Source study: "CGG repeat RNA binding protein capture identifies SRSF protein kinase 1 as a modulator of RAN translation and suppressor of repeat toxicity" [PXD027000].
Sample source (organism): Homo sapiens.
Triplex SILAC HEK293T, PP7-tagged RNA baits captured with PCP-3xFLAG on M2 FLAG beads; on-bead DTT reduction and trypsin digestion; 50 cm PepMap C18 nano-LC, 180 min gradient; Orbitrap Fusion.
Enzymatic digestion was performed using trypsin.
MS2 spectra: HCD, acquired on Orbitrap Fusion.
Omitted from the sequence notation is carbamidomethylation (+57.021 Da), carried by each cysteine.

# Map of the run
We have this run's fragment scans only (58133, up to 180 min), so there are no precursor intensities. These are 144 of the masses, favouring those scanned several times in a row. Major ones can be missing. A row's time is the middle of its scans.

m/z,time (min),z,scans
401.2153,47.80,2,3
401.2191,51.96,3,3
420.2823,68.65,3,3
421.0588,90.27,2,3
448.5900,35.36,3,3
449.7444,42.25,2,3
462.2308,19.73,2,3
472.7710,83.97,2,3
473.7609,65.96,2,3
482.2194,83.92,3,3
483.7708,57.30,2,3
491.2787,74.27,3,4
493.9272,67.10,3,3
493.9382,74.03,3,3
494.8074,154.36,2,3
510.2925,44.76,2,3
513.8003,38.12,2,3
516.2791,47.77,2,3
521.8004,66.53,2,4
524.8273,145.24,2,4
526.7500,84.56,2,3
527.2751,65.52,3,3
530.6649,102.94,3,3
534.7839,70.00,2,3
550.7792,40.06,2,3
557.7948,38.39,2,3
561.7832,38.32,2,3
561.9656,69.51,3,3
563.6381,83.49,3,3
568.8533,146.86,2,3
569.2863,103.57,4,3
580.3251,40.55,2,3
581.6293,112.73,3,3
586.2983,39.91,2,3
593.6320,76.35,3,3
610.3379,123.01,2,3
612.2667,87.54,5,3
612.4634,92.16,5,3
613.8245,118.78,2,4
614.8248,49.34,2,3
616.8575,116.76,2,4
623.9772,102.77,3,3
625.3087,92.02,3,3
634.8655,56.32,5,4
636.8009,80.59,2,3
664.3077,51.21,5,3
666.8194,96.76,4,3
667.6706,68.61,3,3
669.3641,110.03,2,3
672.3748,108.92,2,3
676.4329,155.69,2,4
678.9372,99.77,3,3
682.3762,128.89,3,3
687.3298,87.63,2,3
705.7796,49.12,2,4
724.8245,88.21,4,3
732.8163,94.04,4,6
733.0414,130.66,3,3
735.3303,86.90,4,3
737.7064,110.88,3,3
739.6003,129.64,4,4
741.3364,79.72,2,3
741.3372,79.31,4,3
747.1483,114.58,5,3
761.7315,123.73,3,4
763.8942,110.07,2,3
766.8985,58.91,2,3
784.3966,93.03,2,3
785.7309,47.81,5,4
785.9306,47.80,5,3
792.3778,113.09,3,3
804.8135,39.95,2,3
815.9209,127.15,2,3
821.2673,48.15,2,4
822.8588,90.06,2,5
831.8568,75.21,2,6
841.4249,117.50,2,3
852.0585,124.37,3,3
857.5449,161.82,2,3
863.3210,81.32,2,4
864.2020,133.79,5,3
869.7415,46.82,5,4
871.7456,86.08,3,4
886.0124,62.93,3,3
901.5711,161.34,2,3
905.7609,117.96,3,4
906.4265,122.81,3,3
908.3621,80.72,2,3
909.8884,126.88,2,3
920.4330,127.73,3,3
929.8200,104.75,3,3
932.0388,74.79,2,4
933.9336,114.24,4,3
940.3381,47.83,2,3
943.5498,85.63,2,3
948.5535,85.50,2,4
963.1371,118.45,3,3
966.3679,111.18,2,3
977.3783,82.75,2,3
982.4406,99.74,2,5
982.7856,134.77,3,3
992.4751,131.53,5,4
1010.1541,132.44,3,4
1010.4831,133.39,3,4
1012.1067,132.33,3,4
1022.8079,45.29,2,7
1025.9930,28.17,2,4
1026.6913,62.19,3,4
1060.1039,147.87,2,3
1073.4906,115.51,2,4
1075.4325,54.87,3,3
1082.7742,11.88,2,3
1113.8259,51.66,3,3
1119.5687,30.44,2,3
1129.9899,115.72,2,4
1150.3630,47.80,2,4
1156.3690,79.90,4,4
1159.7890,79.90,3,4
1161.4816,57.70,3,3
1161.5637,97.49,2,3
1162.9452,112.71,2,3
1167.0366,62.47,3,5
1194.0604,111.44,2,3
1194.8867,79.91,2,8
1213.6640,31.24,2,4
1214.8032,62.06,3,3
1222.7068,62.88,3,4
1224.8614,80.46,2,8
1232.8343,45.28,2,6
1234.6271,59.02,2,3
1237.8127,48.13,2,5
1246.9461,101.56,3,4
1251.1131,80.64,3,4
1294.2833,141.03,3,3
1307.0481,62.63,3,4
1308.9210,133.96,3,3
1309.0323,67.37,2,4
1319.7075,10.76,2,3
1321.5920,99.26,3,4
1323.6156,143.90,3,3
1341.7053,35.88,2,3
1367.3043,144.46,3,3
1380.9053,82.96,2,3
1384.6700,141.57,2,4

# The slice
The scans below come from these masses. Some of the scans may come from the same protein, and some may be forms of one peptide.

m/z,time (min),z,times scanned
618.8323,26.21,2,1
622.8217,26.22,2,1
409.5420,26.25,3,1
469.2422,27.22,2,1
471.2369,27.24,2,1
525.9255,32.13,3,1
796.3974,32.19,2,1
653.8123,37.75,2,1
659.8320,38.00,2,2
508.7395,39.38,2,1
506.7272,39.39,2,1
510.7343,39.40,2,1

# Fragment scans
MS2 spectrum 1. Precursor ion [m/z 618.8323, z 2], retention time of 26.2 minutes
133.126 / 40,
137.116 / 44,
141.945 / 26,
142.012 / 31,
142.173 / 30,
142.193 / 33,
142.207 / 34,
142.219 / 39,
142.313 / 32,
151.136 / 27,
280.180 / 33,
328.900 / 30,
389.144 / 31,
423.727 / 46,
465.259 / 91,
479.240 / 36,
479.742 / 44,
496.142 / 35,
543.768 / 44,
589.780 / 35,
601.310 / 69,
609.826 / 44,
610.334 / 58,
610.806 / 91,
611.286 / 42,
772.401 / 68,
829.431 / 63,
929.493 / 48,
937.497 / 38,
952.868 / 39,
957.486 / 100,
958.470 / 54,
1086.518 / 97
Matched peaks:
ion	m/z
y1-H2O	133.126
y1	151.136
y2	280.180
y4	465.259
b8^2	479.240
b9^2	543.768
precursor-H2O^2	609.826
b6	772.401
b7	829.431
b8	957.486
b9	1086.518
Likeliest peptide: HR(+6)LTEEGQEK(+4)
Assignment confidence: toss-up, 55%
Source protein: Nuclear speckle splicing regulatory protein 1 (NSRP1, Q9H0G5), if the peptide is right

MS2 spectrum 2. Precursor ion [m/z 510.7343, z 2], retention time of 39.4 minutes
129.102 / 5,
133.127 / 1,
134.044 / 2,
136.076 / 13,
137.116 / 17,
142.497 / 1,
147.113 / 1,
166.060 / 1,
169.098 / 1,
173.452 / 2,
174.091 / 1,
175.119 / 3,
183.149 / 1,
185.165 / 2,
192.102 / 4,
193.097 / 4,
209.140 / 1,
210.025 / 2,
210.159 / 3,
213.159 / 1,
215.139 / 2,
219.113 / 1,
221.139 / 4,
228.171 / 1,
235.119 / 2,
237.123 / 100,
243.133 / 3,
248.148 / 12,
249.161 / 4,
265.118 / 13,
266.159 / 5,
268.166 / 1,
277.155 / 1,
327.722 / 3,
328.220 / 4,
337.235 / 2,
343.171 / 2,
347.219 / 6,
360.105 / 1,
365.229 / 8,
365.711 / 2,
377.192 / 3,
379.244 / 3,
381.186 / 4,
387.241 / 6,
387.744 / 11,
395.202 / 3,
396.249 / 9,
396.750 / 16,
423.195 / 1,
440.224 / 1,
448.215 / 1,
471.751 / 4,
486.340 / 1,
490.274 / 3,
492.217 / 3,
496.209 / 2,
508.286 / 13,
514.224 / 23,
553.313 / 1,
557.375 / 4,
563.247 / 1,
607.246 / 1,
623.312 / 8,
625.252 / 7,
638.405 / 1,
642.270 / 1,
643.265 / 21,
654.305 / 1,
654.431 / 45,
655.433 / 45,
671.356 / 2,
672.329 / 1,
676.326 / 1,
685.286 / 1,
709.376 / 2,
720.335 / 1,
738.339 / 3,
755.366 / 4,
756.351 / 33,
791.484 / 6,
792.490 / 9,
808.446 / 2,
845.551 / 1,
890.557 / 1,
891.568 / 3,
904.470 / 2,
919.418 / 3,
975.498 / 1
Matched peaks:
ion	m/z
y1	134.044
imm Y	136.076
a2	237.123
b2	265.118
y3-H2O	360.105
int(EK(+8)E-H2O)	377.192
int(IEK(+8))	379.244
int(K(+8)ED)	381.186
int(EK(+8)E)	395.202
y4-H2O	496.209
int(IEK(+8)E)	508.286
y4	514.224
y5-H2O	625.252
y5	643.265
y6-H2O	738.339
b6-NH3	755.366
y6	756.351
y7	919.418
Likeliest peptide: TYIEK(+8)EDD
Assignment confidence: near certain, 99%
Source protein: Nuclear speckle splicing regulatory protein 1 (NSRP1, Q9H0G5)

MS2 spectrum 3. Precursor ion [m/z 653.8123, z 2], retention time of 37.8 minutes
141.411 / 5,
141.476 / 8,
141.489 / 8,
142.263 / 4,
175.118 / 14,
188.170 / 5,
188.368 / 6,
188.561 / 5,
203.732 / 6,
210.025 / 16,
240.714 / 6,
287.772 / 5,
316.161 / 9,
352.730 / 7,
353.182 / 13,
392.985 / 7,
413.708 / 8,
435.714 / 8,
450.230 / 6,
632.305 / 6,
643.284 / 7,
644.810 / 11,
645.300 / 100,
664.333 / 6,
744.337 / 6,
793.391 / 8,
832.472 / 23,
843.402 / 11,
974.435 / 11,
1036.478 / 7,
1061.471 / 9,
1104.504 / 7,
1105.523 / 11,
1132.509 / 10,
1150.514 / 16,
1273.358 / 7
Matched peaks:
ion	m/z
y1	175.118
y3-NH3	316.161
b5	643.284
precursor-H2O^2	644.810
precursor-NH3^2	645.300
y6	664.333
b6	744.337
y7	793.391
b7	843.402
b8	974.435
y9	1036.478
b9	1061.471
b10	1132.509
y10	1150.514
Likeliest peptide: RNNEETVMSAR
Assignment confidence: near certain, 99%
Source protein: Nuclear speckle splicing regulatory protein 1 (NSRP1, Q9H0G5)

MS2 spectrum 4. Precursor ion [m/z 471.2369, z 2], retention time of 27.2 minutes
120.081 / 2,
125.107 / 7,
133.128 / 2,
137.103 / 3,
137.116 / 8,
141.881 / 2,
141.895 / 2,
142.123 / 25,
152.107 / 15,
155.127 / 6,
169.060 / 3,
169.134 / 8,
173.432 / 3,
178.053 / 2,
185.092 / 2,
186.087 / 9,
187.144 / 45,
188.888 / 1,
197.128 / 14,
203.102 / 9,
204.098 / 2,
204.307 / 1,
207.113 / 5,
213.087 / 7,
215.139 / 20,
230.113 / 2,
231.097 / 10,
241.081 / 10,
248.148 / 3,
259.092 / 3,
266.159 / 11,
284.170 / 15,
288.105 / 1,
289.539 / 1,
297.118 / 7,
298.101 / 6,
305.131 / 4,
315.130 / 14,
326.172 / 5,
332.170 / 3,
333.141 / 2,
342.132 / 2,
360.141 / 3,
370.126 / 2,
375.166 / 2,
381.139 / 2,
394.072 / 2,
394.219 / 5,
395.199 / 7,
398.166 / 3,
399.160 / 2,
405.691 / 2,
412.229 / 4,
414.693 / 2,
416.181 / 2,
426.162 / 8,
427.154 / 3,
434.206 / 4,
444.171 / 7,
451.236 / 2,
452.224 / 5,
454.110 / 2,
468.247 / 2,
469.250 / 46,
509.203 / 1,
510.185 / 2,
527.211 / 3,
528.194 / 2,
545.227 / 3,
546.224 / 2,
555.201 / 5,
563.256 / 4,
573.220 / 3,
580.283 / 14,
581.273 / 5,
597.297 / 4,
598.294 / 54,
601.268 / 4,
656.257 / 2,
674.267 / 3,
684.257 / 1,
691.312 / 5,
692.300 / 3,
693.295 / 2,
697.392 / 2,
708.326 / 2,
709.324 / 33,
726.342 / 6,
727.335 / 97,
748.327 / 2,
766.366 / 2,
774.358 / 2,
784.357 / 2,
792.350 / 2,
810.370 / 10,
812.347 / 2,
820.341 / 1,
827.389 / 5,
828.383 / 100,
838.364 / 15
Matched peaks:
ion	m/z
y1-H2O	137.116
y1	155.127
int(GQ)	186.087
a2	187.144
b2-H2O	197.128
int(TE-CO)	203.102
int(TE-H2O)	213.087
b2	215.139
int(TE)	231.097
int(EE-H2O)	241.081
int(EE)	259.092
y2-H2O	266.159
y2	284.170
int(EGQ-H2O)	297.118
int(EGQ)	315.130
b3-H2O	326.172
int(TEE-H2O)	342.132
int(TEE)	360.141
y3-H2O	394.219
y3-NH3	395.199
y7-H2O^2	405.691
y3	412.229
y7^2	414.693
int(EEGQ)	444.171
y4-H2O	451.236
y4-NH3	452.224
y4	469.250
y5-H2O	580.283
y5	598.294
y6-H2O	709.324
y6	727.335
y7-H2O	810.370
y7	828.383
Likeliest peptide: LTEEGQEK(+8)
Assignment confidence: near certain, 99%
Source protein: Nuclear speckle splicing regulatory protein 1 (NSRP1, Q9H0G5)

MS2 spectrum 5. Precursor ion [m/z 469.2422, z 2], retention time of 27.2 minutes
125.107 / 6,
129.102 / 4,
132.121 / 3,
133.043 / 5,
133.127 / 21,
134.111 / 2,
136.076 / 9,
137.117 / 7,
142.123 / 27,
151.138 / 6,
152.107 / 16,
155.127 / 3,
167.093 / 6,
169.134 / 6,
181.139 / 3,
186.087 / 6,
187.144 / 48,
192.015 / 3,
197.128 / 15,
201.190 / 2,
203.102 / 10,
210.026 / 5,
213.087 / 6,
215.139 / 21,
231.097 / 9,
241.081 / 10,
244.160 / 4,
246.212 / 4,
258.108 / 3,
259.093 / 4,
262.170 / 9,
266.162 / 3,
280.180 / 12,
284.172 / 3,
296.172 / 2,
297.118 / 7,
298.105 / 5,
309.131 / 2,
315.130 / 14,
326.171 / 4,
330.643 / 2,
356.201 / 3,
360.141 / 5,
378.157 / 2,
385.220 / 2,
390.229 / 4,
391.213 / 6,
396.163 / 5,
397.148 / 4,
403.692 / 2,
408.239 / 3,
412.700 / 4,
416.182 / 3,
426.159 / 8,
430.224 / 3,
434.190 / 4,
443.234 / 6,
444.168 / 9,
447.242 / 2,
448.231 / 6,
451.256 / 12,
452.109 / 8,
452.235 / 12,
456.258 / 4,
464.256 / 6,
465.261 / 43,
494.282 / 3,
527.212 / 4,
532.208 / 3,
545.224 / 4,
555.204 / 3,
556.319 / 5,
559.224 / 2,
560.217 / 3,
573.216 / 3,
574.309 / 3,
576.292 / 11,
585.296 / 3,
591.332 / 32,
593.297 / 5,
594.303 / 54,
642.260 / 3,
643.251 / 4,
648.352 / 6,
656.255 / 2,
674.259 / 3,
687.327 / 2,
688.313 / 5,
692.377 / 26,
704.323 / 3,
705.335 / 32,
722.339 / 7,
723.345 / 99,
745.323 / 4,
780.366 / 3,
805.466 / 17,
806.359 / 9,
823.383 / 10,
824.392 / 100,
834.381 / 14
Compared with scan 4, this peptide measures about 3.99 Da lighter. Recurring here: scan 4's b2. Moved by the same mass: scan 4's y1 to 151.138, y2 to 280.180, y3 to 408.239, y4 to 465.261, y5 to 594.303.
Matched peaks:
ion	m/z
y1-H2O	133.127
y1-NH3	134.111
y1	151.138
int(GQ)	186.087
a2	187.144
b2-H2O	197.128
int(TE-CO)	203.102
int(TE-H2O)	213.087
b2	215.139
int(TE)	231.097
int(EE-H2O)	241.081
int(QE)	258.108
int(EE)	259.093
y2-H2O	262.170
y2	280.180
int(EGQ-H2O)	297.118
int(EGQ)	315.130
b3-H2O	326.171
int(TEE)	360.141
y3-H2O	390.229
y3-NH3	391.213
y7-H2O^2	403.692
y3	408.239
y7^2	412.700
y4-NH3	448.231
y4	465.261
y5-H2O	576.292
y5	594.303
y6-H2O	705.335
y6	723.345
y7	824.392
Likeliest peptide: LTEEGQEK(+4)
Assignment confidence: near certain, 99%
Source protein: Nuclear speckle splicing regulatory protein 1 (NSRP1, Q9H0G5)

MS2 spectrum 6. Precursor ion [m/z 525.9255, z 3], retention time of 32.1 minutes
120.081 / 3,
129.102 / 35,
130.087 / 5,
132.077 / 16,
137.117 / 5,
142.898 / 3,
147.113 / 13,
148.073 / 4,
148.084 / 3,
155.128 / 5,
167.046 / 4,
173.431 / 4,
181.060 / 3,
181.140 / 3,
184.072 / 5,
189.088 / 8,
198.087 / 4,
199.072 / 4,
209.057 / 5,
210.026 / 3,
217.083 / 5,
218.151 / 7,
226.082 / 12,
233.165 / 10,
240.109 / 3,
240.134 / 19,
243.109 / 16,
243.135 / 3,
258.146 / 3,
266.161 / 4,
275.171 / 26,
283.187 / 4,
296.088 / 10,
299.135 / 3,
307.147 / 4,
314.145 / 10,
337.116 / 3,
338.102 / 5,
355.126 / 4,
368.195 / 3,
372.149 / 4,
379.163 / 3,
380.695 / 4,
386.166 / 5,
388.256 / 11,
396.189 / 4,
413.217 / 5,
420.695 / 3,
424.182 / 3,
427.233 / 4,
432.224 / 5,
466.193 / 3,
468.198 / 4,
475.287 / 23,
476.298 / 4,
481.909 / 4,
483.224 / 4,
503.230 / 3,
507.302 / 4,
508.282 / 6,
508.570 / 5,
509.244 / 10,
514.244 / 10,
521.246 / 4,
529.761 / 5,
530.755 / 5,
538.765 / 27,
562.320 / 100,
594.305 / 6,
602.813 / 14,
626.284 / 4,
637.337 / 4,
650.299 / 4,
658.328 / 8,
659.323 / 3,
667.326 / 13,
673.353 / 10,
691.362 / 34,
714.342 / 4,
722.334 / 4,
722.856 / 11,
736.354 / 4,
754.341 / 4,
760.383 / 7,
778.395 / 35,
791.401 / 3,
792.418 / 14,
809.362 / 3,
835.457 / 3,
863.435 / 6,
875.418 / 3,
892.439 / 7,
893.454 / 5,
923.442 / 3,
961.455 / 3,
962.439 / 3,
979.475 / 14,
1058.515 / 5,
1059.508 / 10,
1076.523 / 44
Matched peaks:
ion	m/z
y1-H2O	129.102
y1-NH3	130.087
y1	147.113
int(SE-CO)	189.088
int(SE-H2O)	199.072
int(SE)	217.083
y2	218.151
b2-NH3	226.082
b2	243.109
y3-NH3	258.146
y3	275.171
int(PSN)	299.135
b3-NH3	355.126
b3	372.149
y8-H2O^2	380.695
int(PSNS)	386.166
y4	388.256
int(KPSN)	427.233
y5	475.287
b4-NH3	483.224
y11-H2O^2	529.761
y11^2	538.765
y6	562.320
y12-NH3^2	594.305
y12^2	602.813
y13-H2O^2	658.328
y7-H2O	673.353
y7	691.362
y14-NH3^2	722.856
y8-H2O	760.383
y8	778.395
y9-NH3	875.418
y9	892.439
y10-H2O	961.455
y10-NH3	962.439
y10	979.475
y11-H2O	1058.515
y11	1076.523
Likeliest peptide: NQEKPSNSESSLGAK
Assignment confidence: near certain, 99%
Source protein: Nuclear speckle splicing regulatory protein 1 (NSRP1, Q9H0G5)

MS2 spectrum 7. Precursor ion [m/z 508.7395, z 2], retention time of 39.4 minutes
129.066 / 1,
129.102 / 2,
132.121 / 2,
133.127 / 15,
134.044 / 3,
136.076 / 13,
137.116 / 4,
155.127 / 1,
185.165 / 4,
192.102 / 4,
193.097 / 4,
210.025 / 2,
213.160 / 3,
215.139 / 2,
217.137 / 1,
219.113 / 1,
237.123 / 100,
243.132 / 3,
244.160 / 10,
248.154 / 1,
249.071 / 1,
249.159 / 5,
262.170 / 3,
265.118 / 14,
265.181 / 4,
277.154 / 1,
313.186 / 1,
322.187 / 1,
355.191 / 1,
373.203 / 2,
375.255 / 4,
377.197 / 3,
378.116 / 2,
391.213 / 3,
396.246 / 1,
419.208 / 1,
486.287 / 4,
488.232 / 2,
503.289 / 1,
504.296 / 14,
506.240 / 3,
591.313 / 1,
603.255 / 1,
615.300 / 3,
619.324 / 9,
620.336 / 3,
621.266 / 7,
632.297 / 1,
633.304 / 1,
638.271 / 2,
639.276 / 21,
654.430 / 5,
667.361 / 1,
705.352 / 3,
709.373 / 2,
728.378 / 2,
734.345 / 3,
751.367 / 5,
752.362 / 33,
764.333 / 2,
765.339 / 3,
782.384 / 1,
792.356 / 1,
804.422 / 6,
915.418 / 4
Against scan 2, the neutral mass is about 3.99 Da lighter. The peaks in common include scan 2's b2 and y1. Shifted by that mass: scan 2's y5 to 639.276, y6 to 752.362, y7 to 915.418.
Matched peaks:
ion	m/z
y1	134.044
imm Y	136.076
int(IE-CO)	215.139
a2	237.123
int(IE)	243.132
int(EK(+4)-H2O)	244.160
y2	249.071
int(YI-CO)	249.159
int(EK(+4))	262.170
b2	265.118
int(YI)	277.154
int(EK(+4)E-H2O)	373.203
int(IEK(+4))	375.255
int(K(+4)ED)	377.197
y3	378.116
int(EK(+4)E)	391.213
int(IEK(+4)E)	504.296
int(EK(+4)ED)	506.240
y5-H2O	621.266
y5	639.276
y6-H2O	734.345
y6	752.362
y7	915.418
Likeliest peptide: TYIEK(+4)EDD
Assignment confidence: near certain, 99%
Source protein: Nuclear speckle splicing regulatory protein 1 (NSRP1, Q9H0G5)

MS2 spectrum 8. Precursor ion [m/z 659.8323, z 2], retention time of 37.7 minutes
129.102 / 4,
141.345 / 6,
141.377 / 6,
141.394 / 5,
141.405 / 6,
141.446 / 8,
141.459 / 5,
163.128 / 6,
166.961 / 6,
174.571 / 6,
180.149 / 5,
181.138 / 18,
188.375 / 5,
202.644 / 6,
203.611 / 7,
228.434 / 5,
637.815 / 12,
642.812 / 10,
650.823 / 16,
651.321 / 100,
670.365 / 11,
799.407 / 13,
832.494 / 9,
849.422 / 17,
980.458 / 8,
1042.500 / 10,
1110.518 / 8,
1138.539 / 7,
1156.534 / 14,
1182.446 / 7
Matched peaks:
ion	m/z
y1-H2O	163.128
y1	181.138
precursor-H2O^2	650.823
precursor-NH3^2	651.321
y6	670.365
y7	799.407
b7	849.422
b8	980.458
y9	1042.500
b10	1138.539
y10	1156.534
Likeliest peptide: R(+6)NNEETVMSAR(+6)
Assignment confidence: near certain, 99%
Source protein: Nuclear speckle splicing regulatory protein 1 (NSRP1, Q9H0G5)

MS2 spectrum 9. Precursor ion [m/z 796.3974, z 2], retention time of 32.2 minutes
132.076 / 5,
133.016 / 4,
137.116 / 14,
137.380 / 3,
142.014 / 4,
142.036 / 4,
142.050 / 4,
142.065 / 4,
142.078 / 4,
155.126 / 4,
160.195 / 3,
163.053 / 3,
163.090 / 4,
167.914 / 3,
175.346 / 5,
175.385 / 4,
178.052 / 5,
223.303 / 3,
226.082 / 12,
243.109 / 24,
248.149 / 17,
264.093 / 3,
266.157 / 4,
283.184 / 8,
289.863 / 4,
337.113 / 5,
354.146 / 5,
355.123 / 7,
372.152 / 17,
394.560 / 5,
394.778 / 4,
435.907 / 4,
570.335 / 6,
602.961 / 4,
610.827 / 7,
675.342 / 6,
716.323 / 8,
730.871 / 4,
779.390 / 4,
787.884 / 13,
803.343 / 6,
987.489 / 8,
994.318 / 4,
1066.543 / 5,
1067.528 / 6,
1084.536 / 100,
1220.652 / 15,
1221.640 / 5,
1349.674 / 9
Relative to scan 6, this peptide measures about 16.03 Da heavier. Recurring here: scan 6's b2 and b3. Shifted by that mass, divided by the ion's charge: that scan's y12^2 to 610.827.
Matched peaks:
ion	m/z
y1-H2O	137.116
y1	155.126
b2-NH3	226.082
b2	243.109
y3-NH3	266.157
y3	283.184
b3-H2O	354.146
b3-NH3	355.123
b3	372.152
y6	570.335
y12^2	610.827
y13^2	675.342
y14-NH3^2	730.871
precursor-NH3^2	787.884
y10	987.489
y11-H2O	1066.543
y11-NH3	1067.528
y11	1084.536
y12	1220.652
y13	1349.674
Likeliest peptide: NQEK(+8)PSNSESSLGAK(+8)
Assignment confidence: near certain, 99%
Source protein: Nuclear speckle splicing regulatory protein 1 (NSRP1, Q9H0G5)

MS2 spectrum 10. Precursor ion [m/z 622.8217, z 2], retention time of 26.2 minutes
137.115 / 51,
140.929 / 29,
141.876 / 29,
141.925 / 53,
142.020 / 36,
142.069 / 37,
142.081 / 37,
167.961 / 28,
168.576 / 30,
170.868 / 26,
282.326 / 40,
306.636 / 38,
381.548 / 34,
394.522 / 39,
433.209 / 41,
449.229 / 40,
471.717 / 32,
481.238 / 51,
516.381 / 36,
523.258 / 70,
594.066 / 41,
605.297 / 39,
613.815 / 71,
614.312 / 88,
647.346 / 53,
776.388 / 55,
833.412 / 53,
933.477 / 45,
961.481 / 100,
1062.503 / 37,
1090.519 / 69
Matched peaks:
ion	m/z
y1-H2O	137.115
b8^2	481.238
precursor-H2O^2	613.815
precursor-NH3^2	614.312
b5	647.346
b6	776.388
b7	833.412
a8	933.477
b8	961.481
b9	1090.519
Likeliest peptide: HR(+10)LTEEGQEK(+8)
Assignment confidence: near certain, 98%
Source protein: Nuclear speckle splicing regulatory protein 1 (NSRP1, Q9H0G5)

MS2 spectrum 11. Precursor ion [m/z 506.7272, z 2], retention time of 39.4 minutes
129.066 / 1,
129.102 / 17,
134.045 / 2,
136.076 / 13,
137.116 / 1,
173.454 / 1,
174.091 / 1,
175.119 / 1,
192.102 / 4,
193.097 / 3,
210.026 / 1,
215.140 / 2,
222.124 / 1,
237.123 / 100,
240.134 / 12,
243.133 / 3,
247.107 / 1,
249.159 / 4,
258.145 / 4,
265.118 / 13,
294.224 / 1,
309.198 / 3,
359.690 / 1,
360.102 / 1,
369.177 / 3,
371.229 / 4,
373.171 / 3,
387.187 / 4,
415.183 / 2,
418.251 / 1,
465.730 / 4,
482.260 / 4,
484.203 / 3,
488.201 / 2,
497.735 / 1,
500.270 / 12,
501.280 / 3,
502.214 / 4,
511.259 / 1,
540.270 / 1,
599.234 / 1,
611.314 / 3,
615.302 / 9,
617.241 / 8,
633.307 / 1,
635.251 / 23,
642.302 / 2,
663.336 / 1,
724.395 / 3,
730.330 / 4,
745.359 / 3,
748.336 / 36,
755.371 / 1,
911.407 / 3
Relative to scan 7, the neutral mass is about 4.02 Da lighter. The peaks in common include that scan's b2 and y1. Moved by the same mass: that scan's y5 to 635.251, y6 to 748.336, y7 to 911.407.
Matched peaks:
ion	m/z
y1	134.045
imm Y	136.076
int(IE-CO)	215.140
a2	237.123
int(EK-H2O)	240.134
int(IE)	243.133
b2-H2O	247.107
int(EK)	258.145
b2	265.118
y3-H2O	360.102
int(EKE-H2O)	369.177
int(IEK)	371.229
int(KED)	373.171
int(EKE)	387.187
y4-H2O	488.201
int(IEKE)	500.270
int(EKED)	502.214
y5-H2O	617.241
y5	635.251
y6-H2O	730.330
y6	748.336
y7	911.407
Likeliest peptide: TYIEKEDD
Assignment confidence: very likely, 95%
Source protein: Nuclear speckle splicing regulatory protein 1 (NSRP1, Q9H0G5)

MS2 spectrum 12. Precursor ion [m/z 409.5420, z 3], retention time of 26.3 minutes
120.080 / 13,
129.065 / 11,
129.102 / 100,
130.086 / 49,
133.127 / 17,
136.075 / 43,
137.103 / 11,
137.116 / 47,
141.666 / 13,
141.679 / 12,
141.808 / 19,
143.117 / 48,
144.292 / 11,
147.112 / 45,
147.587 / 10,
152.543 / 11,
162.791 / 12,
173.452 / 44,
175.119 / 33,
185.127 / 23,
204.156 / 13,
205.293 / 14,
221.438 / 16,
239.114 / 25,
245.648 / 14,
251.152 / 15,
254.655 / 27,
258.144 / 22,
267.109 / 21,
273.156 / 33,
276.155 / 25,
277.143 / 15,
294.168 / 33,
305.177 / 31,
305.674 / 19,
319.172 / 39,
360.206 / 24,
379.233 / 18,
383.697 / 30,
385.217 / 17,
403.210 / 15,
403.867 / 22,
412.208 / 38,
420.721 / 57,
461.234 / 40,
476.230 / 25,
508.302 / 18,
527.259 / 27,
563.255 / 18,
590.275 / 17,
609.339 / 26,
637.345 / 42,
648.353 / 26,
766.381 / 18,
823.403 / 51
Matched peaks:
ion	m/z
y1-H2O	129.102
y1-NH3	130.086
y1	147.112
b2^2	147.587
b4-H2O^2	245.648
b4^2	254.655
y2-H2O	258.144
y2	276.155
b2-NH3	277.143
b2	294.168
b5^2	319.172
b6^2	383.697
precursor-NH3^3	403.867
b7^2	412.208
y4	461.234
b8^2	476.230
b4	508.302
y5	590.275
b5	637.345
b6	766.381
b7	823.403
Likeliest peptide: HRLTEEGQEK
Assignment confidence: near certain, 99%
Source protein: Nuclear speckle splicing regulatory protein 1 (NSRP1, Q9H0G5)

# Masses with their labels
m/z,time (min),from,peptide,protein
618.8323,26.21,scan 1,HR(+6)LTEEGQEK(+4) (uncertain),"NSRP1, if the peptide is right"
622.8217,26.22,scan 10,HR(+10)LTEEGQEK(+8),NSRP1
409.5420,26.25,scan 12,HRLTEEGQEK,NSRP1
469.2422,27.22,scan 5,LTEEGQEK(+4),NSRP1
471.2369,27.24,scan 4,LTEEGQEK(+8),NSRP1
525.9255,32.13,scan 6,NQEKPSNSESSLGAK,NSRP1
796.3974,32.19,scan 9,NQEK(+8)PSNSESSLGAK(+8),NSRP1
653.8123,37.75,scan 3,RNNEETVMSAR,NSRP1
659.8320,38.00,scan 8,R(+6)NNEETVMSAR(+6),NSRP1
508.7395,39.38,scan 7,TYIEK(+4)EDD,NSRP1
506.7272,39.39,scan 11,TYIEKEDD,NSRP1
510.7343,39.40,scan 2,TYIEK(+8)EDD,NSRP1

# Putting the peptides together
- Scans 2, 3, 4, 5, 6, 7, 8, 9, 10, 11 and 12: 5 peptides of Nuclear speckle splicing regulatory protein 1 (NSRP1, Q9H0G5). These scans cover residues 485-509, 526-536 and 551-558 of its 558 residues. Scan 1 may belong here too.